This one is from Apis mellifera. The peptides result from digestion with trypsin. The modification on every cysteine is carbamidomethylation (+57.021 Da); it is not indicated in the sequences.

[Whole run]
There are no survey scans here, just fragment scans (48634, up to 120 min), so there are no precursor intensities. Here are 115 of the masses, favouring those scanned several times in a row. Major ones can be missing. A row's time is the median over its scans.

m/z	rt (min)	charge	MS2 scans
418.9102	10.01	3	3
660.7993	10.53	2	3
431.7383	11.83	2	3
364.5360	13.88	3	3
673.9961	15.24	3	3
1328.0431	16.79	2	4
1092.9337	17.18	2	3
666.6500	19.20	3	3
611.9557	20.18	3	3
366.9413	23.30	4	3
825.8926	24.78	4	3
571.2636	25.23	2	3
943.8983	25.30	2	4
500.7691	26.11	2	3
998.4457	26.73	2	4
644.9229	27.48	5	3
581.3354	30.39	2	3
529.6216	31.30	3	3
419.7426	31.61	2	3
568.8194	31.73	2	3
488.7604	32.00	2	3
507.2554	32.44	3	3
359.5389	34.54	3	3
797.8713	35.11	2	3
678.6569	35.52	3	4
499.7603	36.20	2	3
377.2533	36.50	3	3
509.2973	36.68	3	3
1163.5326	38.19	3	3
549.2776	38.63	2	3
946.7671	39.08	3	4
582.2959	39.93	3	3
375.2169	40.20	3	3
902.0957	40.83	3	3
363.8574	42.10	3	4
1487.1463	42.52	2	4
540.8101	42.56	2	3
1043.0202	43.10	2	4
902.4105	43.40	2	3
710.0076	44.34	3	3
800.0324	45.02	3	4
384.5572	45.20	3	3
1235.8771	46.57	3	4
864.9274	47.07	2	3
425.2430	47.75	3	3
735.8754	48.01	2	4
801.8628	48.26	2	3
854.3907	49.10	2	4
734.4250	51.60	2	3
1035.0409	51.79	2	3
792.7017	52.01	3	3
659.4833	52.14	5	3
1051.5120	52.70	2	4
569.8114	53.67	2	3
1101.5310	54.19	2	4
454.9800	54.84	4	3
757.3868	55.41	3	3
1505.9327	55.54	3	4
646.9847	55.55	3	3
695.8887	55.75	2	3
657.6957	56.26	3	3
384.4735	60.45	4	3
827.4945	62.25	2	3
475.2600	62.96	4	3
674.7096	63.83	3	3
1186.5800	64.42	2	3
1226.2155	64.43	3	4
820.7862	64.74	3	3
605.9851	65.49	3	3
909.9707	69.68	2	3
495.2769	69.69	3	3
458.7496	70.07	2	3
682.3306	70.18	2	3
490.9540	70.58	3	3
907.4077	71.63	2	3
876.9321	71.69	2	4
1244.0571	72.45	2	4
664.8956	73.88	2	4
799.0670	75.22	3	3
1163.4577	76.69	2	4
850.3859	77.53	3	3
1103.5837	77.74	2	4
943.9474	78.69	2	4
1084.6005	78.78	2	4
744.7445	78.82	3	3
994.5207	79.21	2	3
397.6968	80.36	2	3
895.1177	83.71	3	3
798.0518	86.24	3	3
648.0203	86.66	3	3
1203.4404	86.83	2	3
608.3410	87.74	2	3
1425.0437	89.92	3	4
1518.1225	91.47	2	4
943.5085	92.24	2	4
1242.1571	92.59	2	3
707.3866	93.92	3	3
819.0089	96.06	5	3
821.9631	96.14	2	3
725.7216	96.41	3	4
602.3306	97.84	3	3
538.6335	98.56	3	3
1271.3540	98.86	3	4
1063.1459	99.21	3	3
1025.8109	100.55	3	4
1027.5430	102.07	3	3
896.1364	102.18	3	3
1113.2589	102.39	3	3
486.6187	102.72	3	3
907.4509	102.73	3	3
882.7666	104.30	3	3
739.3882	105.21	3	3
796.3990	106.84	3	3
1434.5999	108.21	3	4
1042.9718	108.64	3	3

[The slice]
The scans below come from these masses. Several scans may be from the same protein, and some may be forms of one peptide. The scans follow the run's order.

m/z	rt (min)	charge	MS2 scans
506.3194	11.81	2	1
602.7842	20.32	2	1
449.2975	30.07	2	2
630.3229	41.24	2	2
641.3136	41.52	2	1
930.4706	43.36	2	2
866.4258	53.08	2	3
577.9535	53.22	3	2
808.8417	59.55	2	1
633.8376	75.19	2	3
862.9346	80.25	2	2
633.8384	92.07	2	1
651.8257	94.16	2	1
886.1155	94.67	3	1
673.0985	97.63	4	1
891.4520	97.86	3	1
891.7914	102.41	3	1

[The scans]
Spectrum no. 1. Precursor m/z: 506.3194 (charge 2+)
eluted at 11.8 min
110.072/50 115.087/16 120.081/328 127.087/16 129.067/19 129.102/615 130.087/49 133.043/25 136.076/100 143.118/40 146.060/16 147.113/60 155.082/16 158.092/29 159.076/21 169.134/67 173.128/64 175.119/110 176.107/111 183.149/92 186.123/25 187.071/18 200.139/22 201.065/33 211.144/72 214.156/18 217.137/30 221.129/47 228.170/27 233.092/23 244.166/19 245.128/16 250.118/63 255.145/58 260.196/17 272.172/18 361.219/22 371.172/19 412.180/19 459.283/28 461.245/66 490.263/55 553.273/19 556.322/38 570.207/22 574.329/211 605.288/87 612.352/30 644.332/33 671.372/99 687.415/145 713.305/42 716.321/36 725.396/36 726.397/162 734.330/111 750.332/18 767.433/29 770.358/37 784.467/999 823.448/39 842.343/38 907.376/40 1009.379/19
ID: VKPLLNATR
Confidence: very strong, 99%
Runners-up: nothing close
Protein: Myosin heavy chain, muscle isoform X18 (LOC409843, A0A7M7MLV4)
Fragment assignments:
y1 175.119
y4 461.245
y5 574.329
y6 687.415
y7 784.467
b2 228.170
y1-NH3 158.092
y5-H2O 556.322
y7-NH3 767.433
b2-NH3 211.144

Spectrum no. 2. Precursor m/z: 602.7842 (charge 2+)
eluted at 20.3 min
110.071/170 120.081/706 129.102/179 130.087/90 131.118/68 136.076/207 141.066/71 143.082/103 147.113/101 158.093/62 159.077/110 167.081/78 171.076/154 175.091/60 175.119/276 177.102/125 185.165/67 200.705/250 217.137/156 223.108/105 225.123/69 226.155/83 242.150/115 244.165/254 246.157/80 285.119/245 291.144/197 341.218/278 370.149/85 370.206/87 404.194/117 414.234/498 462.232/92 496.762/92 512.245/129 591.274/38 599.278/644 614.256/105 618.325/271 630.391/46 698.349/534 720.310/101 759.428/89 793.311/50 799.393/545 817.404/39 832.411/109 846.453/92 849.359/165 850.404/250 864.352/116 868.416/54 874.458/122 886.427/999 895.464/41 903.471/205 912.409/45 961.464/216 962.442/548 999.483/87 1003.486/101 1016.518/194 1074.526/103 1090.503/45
ID: GGGFSTVSSSYR
Confidence: very strong, 99%
Runners-up: nothing close
Protein: Myosin heavy chain, muscle isoform X18 (LOC409843, A0A7M7MLV4)
Fragment assignments:
y1 175.119
y4 512.245
y5 599.278
y6 698.349
y7 799.393
y8 886.427
y1-NH3 158.093
y8-H2O 868.416
imm F 120.081
imm Y 136.076

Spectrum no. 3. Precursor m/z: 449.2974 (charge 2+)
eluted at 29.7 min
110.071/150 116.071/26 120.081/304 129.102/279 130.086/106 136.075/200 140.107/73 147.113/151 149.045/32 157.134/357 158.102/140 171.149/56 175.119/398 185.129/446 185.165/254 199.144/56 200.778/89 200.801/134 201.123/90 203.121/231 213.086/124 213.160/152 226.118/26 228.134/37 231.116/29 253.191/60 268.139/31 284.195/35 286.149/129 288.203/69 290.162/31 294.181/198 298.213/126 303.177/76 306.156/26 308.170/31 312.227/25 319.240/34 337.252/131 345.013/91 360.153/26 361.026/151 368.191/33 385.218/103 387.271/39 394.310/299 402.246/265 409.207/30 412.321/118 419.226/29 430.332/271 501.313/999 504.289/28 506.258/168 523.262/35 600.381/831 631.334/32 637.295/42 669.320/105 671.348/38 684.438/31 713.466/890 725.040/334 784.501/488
ID: LALVVVQR
Confidence: very strong, 99%
Runners-up: nothing close
Protein: Myosin heavy chain, muscle isoform X18 (LOC409843, A0A7M7MLV4)
Fragment assignments:
y1 175.119
y2 303.177
y3 402.246
y4 501.313
y5 600.381
y6 713.466
y7 784.501
b2 185.129
b3 298.213
y2-NH3 286.149
y3-NH3 385.218
a2 157.134
int. VV-CO 171.149
int. LV-CO 185.165
int. VV 199.144
int. LV 213.160
int. VQ 228.134
int. ALV 284.195
int. LVV 312.227

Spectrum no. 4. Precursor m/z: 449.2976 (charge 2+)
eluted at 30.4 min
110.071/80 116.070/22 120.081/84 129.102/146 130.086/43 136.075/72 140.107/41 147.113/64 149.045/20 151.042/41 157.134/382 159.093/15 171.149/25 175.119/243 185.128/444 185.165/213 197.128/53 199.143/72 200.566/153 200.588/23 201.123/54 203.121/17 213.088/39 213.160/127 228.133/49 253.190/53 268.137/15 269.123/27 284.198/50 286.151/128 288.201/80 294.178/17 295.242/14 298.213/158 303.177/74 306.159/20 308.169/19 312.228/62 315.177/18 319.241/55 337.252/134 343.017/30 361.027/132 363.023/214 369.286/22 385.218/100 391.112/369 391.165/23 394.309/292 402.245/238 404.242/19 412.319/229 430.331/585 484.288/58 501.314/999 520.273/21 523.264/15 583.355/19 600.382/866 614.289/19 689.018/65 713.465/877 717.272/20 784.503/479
Same precursor as scan 3. Recurring here: that scan's b3, y1, y2, y3, y4, y5, y6 and y7.
ID: LALVVVQR
Confidence: very strong, 99%
Runners-up: nothing close
Protein: Myosin heavy chain, muscle isoform X18 (LOC409843, A0A7M7MLV4)
Fragment assignments:
y1 175.119
y2 303.177
y3 402.245
y4 501.314
y5 600.382
y6 713.465
y7 784.503
b2 185.128
b3 298.213
y2-NH3 286.151
y3-NH3 385.218
y4-NH3 484.288
y5-NH3 583.355
a2 157.134
int. VV-CO 171.149
int. LV-CO 185.165
int. VV 199.143
int. LV 213.160
int. VQ 228.133
int. ALV 284.198
int. LVV 312.228

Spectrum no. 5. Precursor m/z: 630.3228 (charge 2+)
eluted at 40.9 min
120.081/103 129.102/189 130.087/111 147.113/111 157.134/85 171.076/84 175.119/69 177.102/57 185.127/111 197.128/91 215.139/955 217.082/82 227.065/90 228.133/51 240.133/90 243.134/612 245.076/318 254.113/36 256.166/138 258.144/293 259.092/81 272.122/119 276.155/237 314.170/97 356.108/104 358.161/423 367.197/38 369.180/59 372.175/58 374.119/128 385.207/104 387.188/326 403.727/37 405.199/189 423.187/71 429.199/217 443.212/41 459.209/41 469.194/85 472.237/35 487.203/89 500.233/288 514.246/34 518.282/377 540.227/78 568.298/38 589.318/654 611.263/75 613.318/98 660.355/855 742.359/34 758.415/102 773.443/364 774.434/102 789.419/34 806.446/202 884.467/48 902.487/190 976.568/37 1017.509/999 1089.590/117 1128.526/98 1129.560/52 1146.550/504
ID: IEDELAALEEK
Confidence: very strong, 99%
Runners-up: nothing close
Protein: Myosin heavy chain, muscle isoform X18 (LOC409843, A0A7M7MLV4)
Fragment assignments:
y1 147.113
y2 276.155
y3 405.199
y4 518.282
y5 589.318
y6 660.355
y7 773.443
y8 902.487
y9 1017.509
y10 1146.550
b2 243.134
b3 358.161
b4 487.203
b7 742.359
y1-H2O 129.102
y1-NH3 130.087
y2-H2O 258.144
y3-H2O 387.188
y8-H2O 884.467
b4-H2O 469.194
a2 215.139
a4 459.209
int. LA-CO 157.134
int. LA 185.127
int. ED-CO 217.082
int. ED-H2O 227.065
int. ED 245.076
int. LAA 256.166
int. EE 259.092
int. ELA 314.170
int. EDE-H2O 356.108
int. LEE 372.175
int. EDE 374.119
int. ELAA 385.207
int. DELA 429.199
int. ALEE 443.212

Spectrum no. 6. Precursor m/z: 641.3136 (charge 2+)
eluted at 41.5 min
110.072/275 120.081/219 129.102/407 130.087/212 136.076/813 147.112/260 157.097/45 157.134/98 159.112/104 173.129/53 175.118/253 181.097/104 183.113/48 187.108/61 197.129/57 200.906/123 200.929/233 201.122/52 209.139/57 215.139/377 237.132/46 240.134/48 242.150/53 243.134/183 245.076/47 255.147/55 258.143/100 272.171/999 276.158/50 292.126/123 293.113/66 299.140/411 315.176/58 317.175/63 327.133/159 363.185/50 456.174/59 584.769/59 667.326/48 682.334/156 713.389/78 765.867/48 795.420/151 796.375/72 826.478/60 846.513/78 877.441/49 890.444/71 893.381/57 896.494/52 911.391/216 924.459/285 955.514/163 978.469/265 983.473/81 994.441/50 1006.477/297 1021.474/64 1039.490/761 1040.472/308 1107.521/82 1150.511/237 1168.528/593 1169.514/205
Relative to scan 5, the neutral mass is about 21.98 Da heavier. Shared peaks include that scan's b2, y1 and y2. Shifted by that mass: that scan's y6 to 682.334, y7 to 795.420, y8 to 924.459, y9 to 1039.490, y10 to 1168.528.
ID: IEDELAALEEK with a sodium ion in place of a proton (+21.982 Da) (unlocalised)
Confidence: strong, 90%
Runners-up: nothing close
Protein: Myosin heavy chain, muscle isoform X18 (LOC409843, A0A7M7MLV4)
Fragment assignments:
y1 147.112
y2 276.158
y6 682.334
y7 795.420
y8 924.459
y9 1039.490
y10 1168.528
y10++ 584.769
b2 243.134
b9 1006.477
y1-H2O 129.102
y1-NH3 130.087
y2-H2O 258.143
y9-H2O 1021.474
y10-H2O 1150.511
a2 215.139
a9 978.469

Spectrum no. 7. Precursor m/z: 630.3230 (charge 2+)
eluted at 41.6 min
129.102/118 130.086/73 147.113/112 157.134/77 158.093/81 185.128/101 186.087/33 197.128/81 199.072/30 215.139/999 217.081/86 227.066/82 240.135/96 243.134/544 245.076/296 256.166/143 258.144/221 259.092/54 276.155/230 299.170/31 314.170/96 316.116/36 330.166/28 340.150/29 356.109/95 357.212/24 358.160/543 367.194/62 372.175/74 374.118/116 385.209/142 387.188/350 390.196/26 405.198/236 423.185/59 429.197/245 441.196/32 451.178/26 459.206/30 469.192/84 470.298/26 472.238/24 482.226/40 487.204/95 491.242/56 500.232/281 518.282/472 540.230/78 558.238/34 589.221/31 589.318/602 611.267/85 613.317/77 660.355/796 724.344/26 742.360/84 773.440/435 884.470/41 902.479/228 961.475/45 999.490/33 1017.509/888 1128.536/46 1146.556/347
Same precursor as scan 5. Shared peaks include that scan's y3, y4, y5, y6, y7, y8, y9 and y10.
ID: IEDELAALEEK
Confidence: very strong, 99%
Runners-up: nothing close
Protein: Myosin heavy chain, muscle isoform X18 (LOC409843, A0A7M7MLV4)
Fragment assignments:
y1 147.113
y2 276.155
y3 405.198
y4 518.282
y5 589.318
y6 660.355
y7 773.440
y8 902.479
y9 1017.509
y10 1146.556
b2 243.134
b3 358.160
b4 487.204
b7 742.360
y1-H2O 129.102
y1-NH3 130.086
y2-H2O 258.144
y3-H2O 387.188
y8-H2O 884.470
y9-H2O 999.490
y10-H2O 1128.536
b3-H2O 340.150
b4-H2O 469.192
b7-H2O 724.344
a2 215.139
a3 330.166
a4 459.206
int. LA-CO 157.134
int. LA 185.128
int. ED-CO 217.081
int. ED-H2O 227.066
int. ED 245.076
int. LAA 256.166
int. EE 259.092
int. ELA 314.170
int. EDE-H2O 356.109
int. LEE 372.175
int. EDE 374.118
int. ELAA 385.209
int. DELA 429.197

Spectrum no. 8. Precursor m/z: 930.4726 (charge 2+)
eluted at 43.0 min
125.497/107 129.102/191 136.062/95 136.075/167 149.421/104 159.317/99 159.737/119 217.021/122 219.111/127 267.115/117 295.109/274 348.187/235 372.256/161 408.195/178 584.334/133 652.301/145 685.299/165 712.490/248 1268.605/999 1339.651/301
ID: YMILAPAAMANEPDPKK
Confidence: strong, 90%
Runners-up: nothing close
Protein: Myosin heavy chain, muscle isoform X18 (LOC409843, A0A7M7MLV4)
Fragment assignments:
y3 372.256
y5 584.334
y12 1268.605
y13 1339.651
b2 295.109
b3 408.195
y1-H2O 129.102
a2 267.115
imm Y 136.075

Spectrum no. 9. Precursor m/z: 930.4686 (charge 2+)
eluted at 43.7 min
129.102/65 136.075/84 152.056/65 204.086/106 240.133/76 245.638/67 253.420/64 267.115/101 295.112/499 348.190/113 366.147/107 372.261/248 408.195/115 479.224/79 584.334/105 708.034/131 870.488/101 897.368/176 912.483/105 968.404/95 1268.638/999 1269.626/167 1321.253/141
The same precursor as scan 8. Shared peaks include scan 8's b2, b3, y3 and y5.
ID: YMILAPAAMANEPDPKK
Confidence: strong, 90%
Runners-up: nothing close
Protein: Myosin heavy chain, muscle isoform X18 (LOC409843, A0A7M7MLV4)
Fragment assignments:
y3 372.261
y5 584.334
y12 1268.638
b2 295.112
b3 408.195
y1-H2O 129.102
a2 267.115
int. APA 240.133
imm Y 136.075

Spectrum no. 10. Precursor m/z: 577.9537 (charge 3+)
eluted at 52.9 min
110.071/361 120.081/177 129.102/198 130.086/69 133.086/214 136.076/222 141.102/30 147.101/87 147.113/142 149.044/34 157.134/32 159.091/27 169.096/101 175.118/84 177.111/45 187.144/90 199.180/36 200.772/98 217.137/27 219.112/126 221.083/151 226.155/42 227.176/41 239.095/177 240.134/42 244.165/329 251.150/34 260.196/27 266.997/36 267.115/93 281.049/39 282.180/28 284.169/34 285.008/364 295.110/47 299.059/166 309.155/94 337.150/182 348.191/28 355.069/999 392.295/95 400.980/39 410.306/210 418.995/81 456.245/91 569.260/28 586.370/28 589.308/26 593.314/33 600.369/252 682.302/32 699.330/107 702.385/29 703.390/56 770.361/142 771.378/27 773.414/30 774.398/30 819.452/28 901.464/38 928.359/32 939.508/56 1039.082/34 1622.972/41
Relative to scan 8, this peptide measures about 128.09 Da lighter. Shared peaks include scan 8's b2. Moved by the same mass: that scan's y3 to 244.165 (y2 here), y5 to 456.245 (y4 here).
ID: YMILAPAAMANEPDPK
Confidence: strong, 90%
Runners-up: nothing close
Protein: Myosin heavy chain, muscle isoform X18 (LOC409843, A0A7M7MLV4)
Fragment assignments:
y1 147.113
y2 244.165
y4 456.245
y6 699.330
y7 770.361
b2 295.110
y1-H2O 129.102
y1-NH3 130.086
y2-H2O 226.155
y6-NH3 682.302
a2 267.115
imm Y 136.076

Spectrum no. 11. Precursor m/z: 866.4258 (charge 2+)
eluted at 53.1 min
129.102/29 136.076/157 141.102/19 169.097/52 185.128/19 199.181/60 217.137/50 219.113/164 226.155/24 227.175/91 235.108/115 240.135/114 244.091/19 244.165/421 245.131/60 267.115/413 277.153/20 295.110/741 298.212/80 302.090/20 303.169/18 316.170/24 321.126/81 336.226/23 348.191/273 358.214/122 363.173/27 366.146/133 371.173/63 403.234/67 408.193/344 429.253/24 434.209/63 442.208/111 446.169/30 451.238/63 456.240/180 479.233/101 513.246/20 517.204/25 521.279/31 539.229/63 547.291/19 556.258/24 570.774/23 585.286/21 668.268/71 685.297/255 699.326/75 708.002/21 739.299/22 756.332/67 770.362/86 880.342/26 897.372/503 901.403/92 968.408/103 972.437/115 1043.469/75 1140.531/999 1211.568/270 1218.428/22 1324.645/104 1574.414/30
The same neutral mass as scan 10, at another charge and at about the same time. Shared peaks include scan 10's b2, y2, y4, y6 and y7.
ID: YMILAPAAMANEPDPK
Confidence: very strong, 99%
Runners-up: nothing close
Protein: Myosin heavy chain, muscle isoform X18 (LOC409843, A0A7M7MLV4)
Fragment assignments:
y2 244.165
y4 456.240
y5 585.286
y6 699.326
y7 770.362
y8 901.403
y9 972.437
y10 1043.469
y11 1140.531
y11++ 570.774
y12 1211.568
y13 1324.645
b2 295.110
b3 408.193
b4 521.279
y1-H2O 129.102
y2-H2O 226.155
y8-H2O++ 442.208
y10-H2O++ 513.246
a2 267.115
int. AP-CO 141.102
int. AP 169.097
int. LA 185.128
int. IL-CO 199.181
int. MI-CO 217.137
int. IL 227.175
int. APA 240.135
int. NE 244.091
int. MI 245.131
int. ILA 298.212
int. MIL 358.214
int. PAAM 371.173
int. MILA 429.253
int. MANE 446.169
imm Y 136.076

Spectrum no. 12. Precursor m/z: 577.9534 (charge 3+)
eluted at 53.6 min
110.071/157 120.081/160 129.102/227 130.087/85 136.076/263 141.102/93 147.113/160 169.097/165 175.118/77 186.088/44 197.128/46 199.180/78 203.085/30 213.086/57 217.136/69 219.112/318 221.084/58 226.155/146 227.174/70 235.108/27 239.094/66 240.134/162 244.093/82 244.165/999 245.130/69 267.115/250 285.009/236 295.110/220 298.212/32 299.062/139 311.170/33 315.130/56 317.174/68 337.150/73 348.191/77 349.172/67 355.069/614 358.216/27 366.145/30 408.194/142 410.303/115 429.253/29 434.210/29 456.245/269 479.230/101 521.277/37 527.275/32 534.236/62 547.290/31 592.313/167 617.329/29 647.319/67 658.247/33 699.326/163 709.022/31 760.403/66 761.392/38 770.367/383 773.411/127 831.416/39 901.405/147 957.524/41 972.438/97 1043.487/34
The same precursor as scan 10. Recurring here: that scan's b2, y1, y2, y4, y6 and y7.
ID: YMILAPAAMANEPDPK
Confidence: very strong, 99%
Runners-up: nothing close
Protein: Myosin heavy chain, muscle isoform X18 (LOC409843, A0A7M7MLV4)
Fragment assignments:
y1 147.113
y2 244.165
y4 456.245
y6 699.326
y7 770.367
y8 901.405
y9 972.438
y10 1043.487
b2 295.110
b3 408.194
b4 521.277
b5 592.313
b7 760.403
y1-H2O 129.102
y1-NH3 130.087
y2-H2O 226.155
a2 267.115
int. AP-CO 141.102
int. AP 169.097
int. AN 186.088
int. IL-CO 199.180
int. AM 203.085
int. PD 213.086
int. MI-CO 217.136
int. IL 227.174
int. APA 240.134
int. NE 244.093
int. MI 245.130
int. ILA 298.212
int. APAA 311.170
int. ANE 315.130
int. MIL 358.216
int. MILA 429.253
imm Y 136.076

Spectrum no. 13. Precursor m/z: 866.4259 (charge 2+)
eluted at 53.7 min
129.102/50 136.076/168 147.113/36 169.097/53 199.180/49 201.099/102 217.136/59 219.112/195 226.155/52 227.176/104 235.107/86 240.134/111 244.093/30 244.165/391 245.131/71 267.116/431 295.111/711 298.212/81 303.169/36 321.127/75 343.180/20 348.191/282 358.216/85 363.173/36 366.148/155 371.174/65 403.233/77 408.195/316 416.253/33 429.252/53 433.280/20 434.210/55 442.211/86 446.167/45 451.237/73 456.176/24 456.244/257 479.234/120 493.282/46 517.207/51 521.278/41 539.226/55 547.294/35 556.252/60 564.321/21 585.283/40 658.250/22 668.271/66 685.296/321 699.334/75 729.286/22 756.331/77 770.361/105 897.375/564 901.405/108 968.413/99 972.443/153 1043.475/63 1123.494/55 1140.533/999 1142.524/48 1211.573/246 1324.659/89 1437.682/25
Same precursor as scan 11. Recurring here: that scan's y6, y7, y8, y9, y10, y11, y12 and y13.
ID: YMILAPAAMANEPDPK
Confidence: very strong, 99%
Runners-up: nothing close
Protein: Myosin heavy chain, muscle isoform X18 (LOC409843, A0A7M7MLV4)
Fragment assignments:
y1 147.113
y2 244.165
y4 456.244
y5 585.283
y6 699.334
y7 770.361
y8 901.405
y9 972.443
y10 1043.475
y11 1140.533
y12 1211.573
y13 1324.659
b2 295.111
b3 408.195
b4 521.278
y1-H2O 129.102
y2-H2O 226.155
y11-NH3 1123.494
a2 267.116
a4 493.282
int. AP 169.097
int. IL-CO 199.180
int. MI-CO 217.136
int. IL 227.176
int. APA 240.134
int. NE 244.093
int. MI 245.131
int. ILA 298.212
int. MIL 358.216
int. PAAM 371.174
int. MILA 429.252
int. PAAMA 442.211
int. MANE 446.167
int. PAAMAN 556.252
imm Y 136.076

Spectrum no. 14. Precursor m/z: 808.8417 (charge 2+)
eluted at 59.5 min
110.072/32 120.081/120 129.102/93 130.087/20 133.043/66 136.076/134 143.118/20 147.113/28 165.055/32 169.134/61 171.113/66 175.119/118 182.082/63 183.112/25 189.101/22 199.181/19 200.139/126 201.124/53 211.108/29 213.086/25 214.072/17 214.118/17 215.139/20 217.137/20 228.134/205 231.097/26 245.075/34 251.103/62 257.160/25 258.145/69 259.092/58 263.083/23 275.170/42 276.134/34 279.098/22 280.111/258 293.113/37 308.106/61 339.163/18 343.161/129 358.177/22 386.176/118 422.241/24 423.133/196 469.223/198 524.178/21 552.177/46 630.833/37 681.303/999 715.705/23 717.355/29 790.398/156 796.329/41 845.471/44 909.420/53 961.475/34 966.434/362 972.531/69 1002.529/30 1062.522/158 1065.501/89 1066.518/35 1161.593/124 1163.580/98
ID: CFDEVGLDPDMYR
Confidence: very strong, 99%
Runners-up: nothing close
Protein: Myosin heavy chain, muscle isoform X18 (LOC409843, A0A7M7MLV4)
Fragment assignments:
y1 175.119
y3 469.223
y5 681.303
y6 796.329
y7 909.420
y8 966.434
y9 1065.501
b2 308.106
b3 423.133
b4 552.177
a1 133.043
a2 280.111
a4 524.178
int. GL-CO 143.118
int. GL 171.113
int. DP 213.086
int. DE 245.075
imm F 120.081
imm Y 136.076

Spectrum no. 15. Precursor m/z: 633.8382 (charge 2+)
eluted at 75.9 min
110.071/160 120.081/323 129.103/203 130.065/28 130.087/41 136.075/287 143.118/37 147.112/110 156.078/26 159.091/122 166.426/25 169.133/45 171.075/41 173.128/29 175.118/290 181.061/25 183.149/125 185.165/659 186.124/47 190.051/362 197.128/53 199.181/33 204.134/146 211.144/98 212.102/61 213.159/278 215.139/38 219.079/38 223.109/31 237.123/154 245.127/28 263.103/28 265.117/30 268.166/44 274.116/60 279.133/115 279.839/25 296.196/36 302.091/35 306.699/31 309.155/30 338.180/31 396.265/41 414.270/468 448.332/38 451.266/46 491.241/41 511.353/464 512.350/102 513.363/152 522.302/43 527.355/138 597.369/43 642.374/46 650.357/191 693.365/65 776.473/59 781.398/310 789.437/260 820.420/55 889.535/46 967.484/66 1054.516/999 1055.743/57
ID: IVSWMQAYIR
Confidence: very strong, 99%
Runners-up: nothing close
Protein: Myosin heavy chain, muscle isoform X18 (LOC409843, A0A7M7MLV4)
Fragment assignments:
y1 175.118
y3 451.266
y4 522.302
y5 650.357
y6 781.398
y7 967.484
y8 1054.516
b2 213.159
a2 185.165
int. SW 274.116
imm Y 136.075
imm W 159.091

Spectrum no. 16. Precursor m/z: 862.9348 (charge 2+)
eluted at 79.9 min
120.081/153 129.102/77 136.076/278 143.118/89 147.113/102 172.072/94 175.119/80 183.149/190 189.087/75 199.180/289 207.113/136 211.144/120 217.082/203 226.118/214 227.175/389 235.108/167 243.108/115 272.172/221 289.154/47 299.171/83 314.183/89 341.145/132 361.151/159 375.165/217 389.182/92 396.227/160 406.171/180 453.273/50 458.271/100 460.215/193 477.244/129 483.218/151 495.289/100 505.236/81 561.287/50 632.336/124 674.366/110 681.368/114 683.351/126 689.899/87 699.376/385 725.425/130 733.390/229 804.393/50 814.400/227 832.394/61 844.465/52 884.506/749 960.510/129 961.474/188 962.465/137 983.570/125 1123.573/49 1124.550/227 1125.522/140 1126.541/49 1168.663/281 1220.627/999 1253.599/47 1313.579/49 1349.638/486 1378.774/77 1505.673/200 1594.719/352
ID: YAGNVPYNITGWLEK
Confidence: very strong, 99%
Runners-up: nothing close
Protein: Myosin heavy chain, muscle isoform X18 (LOC409843, A0A7M7MLV4)
Fragment assignments:
y1 147.113
y5 632.336
y6 733.390
y8 960.510
y9 1123.573
y10 1220.627
b2 235.108
b4 406.171
b5 505.236
y1-H2O 129.102
a2 207.113
a5 477.244
int. AGN 243.108
int. PYN 375.165
imm Y 136.076

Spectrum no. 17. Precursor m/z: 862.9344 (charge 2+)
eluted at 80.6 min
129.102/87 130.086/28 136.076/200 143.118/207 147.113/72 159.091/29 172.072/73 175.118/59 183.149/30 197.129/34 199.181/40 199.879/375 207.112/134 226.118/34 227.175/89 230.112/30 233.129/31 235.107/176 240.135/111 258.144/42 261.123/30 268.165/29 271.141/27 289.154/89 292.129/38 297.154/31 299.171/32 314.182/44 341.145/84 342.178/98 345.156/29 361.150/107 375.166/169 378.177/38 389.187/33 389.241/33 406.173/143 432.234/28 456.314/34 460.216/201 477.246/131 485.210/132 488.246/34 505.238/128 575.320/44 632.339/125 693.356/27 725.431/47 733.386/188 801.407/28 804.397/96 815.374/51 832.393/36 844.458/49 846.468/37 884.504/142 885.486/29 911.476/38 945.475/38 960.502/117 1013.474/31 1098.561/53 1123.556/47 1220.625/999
The same precursor as scan 16. Shared peaks include that scan's b2, b4, b5, y1, y5, y6, y8 and y10.
ID: YAGNVPYNITGWLEK
Confidence: very strong, 99%
Runners-up: nothing close
Protein: Myosin heavy chain, muscle isoform X18 (LOC409843, A0A7M7MLV4)
Fragment assignments:
y1 147.113
y3 389.241
y4 575.320
y5 632.339
y6 733.386
y7 846.468
y8 960.502
y10 1220.625
b2 235.107
b3 292.129
b4 406.173
b5 505.238
y1-H2O 129.102
y1-NH3 130.086
y2-H2O 258.144
a2 207.112
a4 378.177
a5 477.246
int. GN 172.072
int. VP 197.129
int. PY-CO 233.129
int. PY 261.123
int. GNV 271.141
int. AGNV 342.178
int. TGW 345.156
int. PYN 375.166
int. PYNI 488.246
imm Y 136.076
imm W 159.091

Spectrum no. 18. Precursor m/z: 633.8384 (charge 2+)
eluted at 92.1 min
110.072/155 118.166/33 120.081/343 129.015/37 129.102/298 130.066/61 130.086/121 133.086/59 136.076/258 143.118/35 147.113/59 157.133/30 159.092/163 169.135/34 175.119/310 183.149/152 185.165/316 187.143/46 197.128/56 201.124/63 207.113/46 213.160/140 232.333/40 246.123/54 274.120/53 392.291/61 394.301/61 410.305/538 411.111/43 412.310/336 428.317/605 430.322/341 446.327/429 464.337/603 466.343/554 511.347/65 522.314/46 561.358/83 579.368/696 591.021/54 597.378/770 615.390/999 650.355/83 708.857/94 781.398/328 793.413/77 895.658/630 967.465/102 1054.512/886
Same precursor as scan 15, but 16 min later. Recurring here: scan 15's b2, y1, y4, y5, y6, y7 and y8.
ID: IVSWMQAYIR
Confidence: very strong, 99%
Runners-up: nothing close
Protein: Myosin heavy chain, muscle isoform X18 (LOC409843, A0A7M7MLV4)
Fragment assignments:
y1 175.119
y4 522.314
y5 650.355
y6 781.398
y7 967.465
y8 1054.512
b2 213.160
a2 185.165
imm Y 136.076
imm W 159.092

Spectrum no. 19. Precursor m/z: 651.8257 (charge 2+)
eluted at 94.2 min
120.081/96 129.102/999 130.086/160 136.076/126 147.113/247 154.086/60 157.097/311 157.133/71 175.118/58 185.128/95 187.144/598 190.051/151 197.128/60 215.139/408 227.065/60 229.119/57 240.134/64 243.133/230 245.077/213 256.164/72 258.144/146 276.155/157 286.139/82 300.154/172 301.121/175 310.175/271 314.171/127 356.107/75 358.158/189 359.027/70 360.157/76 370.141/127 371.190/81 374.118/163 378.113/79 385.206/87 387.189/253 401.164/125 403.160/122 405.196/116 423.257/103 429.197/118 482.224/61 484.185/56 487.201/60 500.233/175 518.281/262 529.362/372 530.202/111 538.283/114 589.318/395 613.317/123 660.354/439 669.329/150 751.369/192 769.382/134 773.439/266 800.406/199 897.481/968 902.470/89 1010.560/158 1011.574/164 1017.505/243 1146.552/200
Relative to scan 7, the neutral mass is about 43.01 Da heavier. The peaks in common include scan 7's y3, y4, y5, y6, y7, y8, y9 and y10. Shifted by that mass: scan 7's b2 to 286.139, b3 to 401.164, b4 to 530.202.
ID: [Carbamyl]-IEDELAALEEK
Confidence: strong, 90%
Runners-up: nothing close
Protein: Myosin heavy chain, muscle isoform X18 (LOC409843, A0A7M7MLV4)
Fragment assignments:
y1 147.113
y2 276.155
y3 405.196
y4 518.281
y5 589.318
y6 660.354
y7 773.439
y8 902.470
y9 1017.505
y10 1146.552
b1 157.097
b2 286.139
b3 401.164
b4 530.202
y1-NH3 130.086
y3-H2O 387.189
a1 129.102
a2 258.144
int. LAA 256.164
int. ELA 314.171
int. EDE-H2O 356.107
int. DEL 358.158
int. EDE 374.118
int. ELAA 385.206
int. DELA 429.197
int. EDEL 487.201

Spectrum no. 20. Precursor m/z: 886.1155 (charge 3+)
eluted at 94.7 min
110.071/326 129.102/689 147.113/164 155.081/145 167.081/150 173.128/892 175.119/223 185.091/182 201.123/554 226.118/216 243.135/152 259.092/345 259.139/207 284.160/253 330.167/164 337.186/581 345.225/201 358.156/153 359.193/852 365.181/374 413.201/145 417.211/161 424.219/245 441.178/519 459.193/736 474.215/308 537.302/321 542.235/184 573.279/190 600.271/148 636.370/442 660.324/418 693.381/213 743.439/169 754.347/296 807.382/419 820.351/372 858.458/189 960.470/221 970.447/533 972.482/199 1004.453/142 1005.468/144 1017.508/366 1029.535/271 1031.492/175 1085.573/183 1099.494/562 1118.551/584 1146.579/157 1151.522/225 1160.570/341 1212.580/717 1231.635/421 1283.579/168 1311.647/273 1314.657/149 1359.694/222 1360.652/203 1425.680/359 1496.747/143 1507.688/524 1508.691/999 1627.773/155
ID: [Gln->pyro-Glu]-QPGVIDSHLVMHQLTCNGVLEGIR
Confidence: strong, 90%
Runners-up: nothing close
Protein: Myosin heavy chain, muscle isoform X18 (LOC409843, A0A7M7MLV4)
Fragment assignments:
y1 175.119
y3 345.225
y7 743.439
y9 1017.508
y10 1118.551
y11 1231.635
y12 1359.694
y13 1496.747
y14 1627.773
y20++ 1146.579
b4 365.181
b10 1029.535
b11 1160.570
b13 1425.680
a4 337.186
imm H 110.071

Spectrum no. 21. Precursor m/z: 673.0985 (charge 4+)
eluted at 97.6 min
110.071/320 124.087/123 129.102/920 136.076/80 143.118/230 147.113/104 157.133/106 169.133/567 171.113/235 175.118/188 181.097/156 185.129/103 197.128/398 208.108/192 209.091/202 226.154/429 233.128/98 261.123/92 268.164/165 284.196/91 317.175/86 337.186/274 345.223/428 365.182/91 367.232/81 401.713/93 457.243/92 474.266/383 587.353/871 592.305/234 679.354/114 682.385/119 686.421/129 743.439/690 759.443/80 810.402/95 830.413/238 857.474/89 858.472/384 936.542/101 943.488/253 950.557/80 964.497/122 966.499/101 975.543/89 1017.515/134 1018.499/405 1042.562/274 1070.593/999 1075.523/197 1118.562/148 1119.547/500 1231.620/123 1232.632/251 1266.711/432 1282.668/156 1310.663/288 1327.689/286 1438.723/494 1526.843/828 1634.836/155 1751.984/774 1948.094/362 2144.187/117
Against scan 20, the neutral mass is about 33.04 Da heavier. Shared peaks include that scan's y1, y3, y7, y9 and y10.
ID: QPGVIDSHLVM[Oxidation]HQLTCNGVLEGIR
Confidence: strong, 90%
Runners-up: nothing close
Protein: Myosin heavy chain, muscle isoform X18 (LOC409843, A0A7M7MLV4)
Fragment assignments:
y1 175.118
y3 345.223
y4 474.266
y5 587.353
y6 686.421
y7 743.439
y8 857.474
y9 1017.515
y10 1118.562
y22++ 1232.632
y4-NH3 457.243
b2-H2O 208.108
b2-NH3 209.091
b4-NH3 365.182
b6-H2O 592.305
int. PGVI 367.232
imm H 110.071

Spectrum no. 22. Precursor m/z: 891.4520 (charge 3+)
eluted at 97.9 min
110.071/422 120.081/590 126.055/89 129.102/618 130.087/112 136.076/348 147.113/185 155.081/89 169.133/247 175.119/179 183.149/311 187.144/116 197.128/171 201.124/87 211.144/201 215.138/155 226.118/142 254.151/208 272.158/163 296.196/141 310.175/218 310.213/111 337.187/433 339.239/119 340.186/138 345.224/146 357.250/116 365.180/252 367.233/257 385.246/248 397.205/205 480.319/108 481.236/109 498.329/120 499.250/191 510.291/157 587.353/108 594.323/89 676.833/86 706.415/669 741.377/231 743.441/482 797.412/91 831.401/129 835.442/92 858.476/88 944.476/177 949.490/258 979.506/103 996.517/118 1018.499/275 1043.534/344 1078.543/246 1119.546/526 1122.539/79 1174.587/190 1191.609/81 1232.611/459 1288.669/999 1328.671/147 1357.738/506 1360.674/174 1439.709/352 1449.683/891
Compared with scan 20, this peptide measures about 16.01 Da heavier. Shared peaks include scan 20's b4, y1, y3 and y7.
ID: [Gln->pyro-Glu]-QPGVIDSHLVM[Oxidation]HQLTCNGVLEGIR
Confidence: strong, 90%
Runners-up: nothing close
Protein: Myosin heavy chain, muscle isoform X18 (LOC409843, A0A7M7MLV4)
Fragment assignments:
y1 175.119
y3 345.224
y5 587.353
y7 743.441
y22++ 1232.611
b4 365.180
a4 337.187
imm H 110.071

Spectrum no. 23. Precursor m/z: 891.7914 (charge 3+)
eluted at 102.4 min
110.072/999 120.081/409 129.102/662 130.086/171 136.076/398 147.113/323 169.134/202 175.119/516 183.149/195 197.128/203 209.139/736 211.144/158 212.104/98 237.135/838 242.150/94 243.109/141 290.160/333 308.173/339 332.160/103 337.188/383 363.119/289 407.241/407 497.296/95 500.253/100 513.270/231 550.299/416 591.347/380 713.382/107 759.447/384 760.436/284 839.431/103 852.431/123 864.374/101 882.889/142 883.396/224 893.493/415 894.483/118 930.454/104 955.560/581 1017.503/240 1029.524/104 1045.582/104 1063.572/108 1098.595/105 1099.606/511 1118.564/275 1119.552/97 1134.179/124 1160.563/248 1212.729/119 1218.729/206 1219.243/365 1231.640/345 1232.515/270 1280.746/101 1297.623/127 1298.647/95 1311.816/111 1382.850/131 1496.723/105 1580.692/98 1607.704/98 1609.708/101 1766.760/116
Relative to scan 21, the neutral mass is about 16.01 Da lighter. The peaks in common include scan 21's y1, y9 and y10.
ID: QPGVIDSHLVMHQLTCNGVLEGIR
Confidence: weak, 60%
Runners-up: anything else, weak, 40%
Protein: Myosin heavy chain, muscle isoform X18 (LOC409843, A0A7M7MLV4), if the peptide is right
Fragment assignments:
y1 175.119
y9 1017.503
y10 1118.564
y11 1231.640
y9-H2O++ 500.253
b9-NH3 930.454
b10-NH3 1029.524
b11-NH3 1160.563
b12-NH3 1297.623
imm H 110.072
Probably co-isolated: HVAVPVERPVPVPIKVPVPAPYAIK (3+), giving y1 147.113, b2 237.135, b3 308.173, b4 407.241, y5 591.347, y9 955.560, b12 1280.746

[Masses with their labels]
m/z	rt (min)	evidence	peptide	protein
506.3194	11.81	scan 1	VKPLLNATR	Myosin heavy chain, muscle isoform X18 (A0A7M7MLV4)
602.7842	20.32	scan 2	GGGFSTVSSSYR	Myosin heavy chain, muscle isoform X18 (A0A7M7MLV4)
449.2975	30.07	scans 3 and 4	LALVVVQR	Myosin heavy chain, muscle isoform X18 (A0A7M7MLV4)
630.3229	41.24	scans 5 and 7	IEDELAALEEK	Myosin heavy chain, muscle isoform X18 (A0A7M7MLV4)
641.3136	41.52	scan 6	IEDELAALEEK, carrying a sodium ion in place of a proton (+21.982 Da) at an undetermined site	Myosin heavy chain, muscle isoform X18 (A0A7M7MLV4)
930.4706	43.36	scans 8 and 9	YMILAPAAMANEPDPKK	Myosin heavy chain, muscle isoform X18 (A0A7M7MLV4)
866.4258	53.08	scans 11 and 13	YMILAPAAMANEPDPK	Myosin heavy chain, muscle isoform X18 (A0A7M7MLV4)
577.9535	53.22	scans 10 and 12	YMILAPAAMANEPDPK	Myosin heavy chain, muscle isoform X18 (A0A7M7MLV4)
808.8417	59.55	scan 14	CFDEVGLDPDMYR	Myosin heavy chain, muscle isoform X18 (A0A7M7MLV4)
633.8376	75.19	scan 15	IVSWMQAYIR	Myosin heavy chain, muscle isoform X18 (A0A7M7MLV4)
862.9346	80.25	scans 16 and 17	YAGNVPYNITGWLEK	Myosin heavy chain, muscle isoform X18 (A0A7M7MLV4)
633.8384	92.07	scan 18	IVSWMQAYIR	Myosin heavy chain, muscle isoform X18 (A0A7M7MLV4)
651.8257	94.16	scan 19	[Carbamyl]-IEDELAALEEK	Myosin heavy chain, muscle isoform X18 (A0A7M7MLV4)
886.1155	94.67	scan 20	[Gln->pyro-Glu]-QPGVIDSHLVMHQLTCNGVLEGIR	Myosin heavy chain, muscle isoform X18 (A0A7M7MLV4)
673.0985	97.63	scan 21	QPGVIDSHLVM[Oxidation]HQLTCNGVLEGIR	Myosin heavy chain, muscle isoform X18 (A0A7M7MLV4)
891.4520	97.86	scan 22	[Gln->pyro-Glu]-QPGVIDSHLVM[Oxidation]HQLTCNGVLEGIR	Myosin heavy chain, muscle isoform X18 (A0A7M7MLV4)
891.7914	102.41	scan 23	QPGVIDSHLVMHQLTCNGVLEGIR (uncertain)	Myosin heavy chain, muscle isoform X18 (A0A7M7MLV4), if the peptide is right

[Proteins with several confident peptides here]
- Scans 1, 2, 3, 4, 5, 6, 7, 8, 9, 10, 11, 12, 13, 14, 15, 16, 17, 18, 19, 20, 21 and 22: 10 peptides of Myosin heavy chain, muscle isoform X18 (LOC409843, A0A7M7MLV4). These scans cover residues 584-598, 646-657, 685-708, 727-743, 748-760, 787-796, 812-819 and 839-858 of its 1966 residues. Scan 23 may belong here too.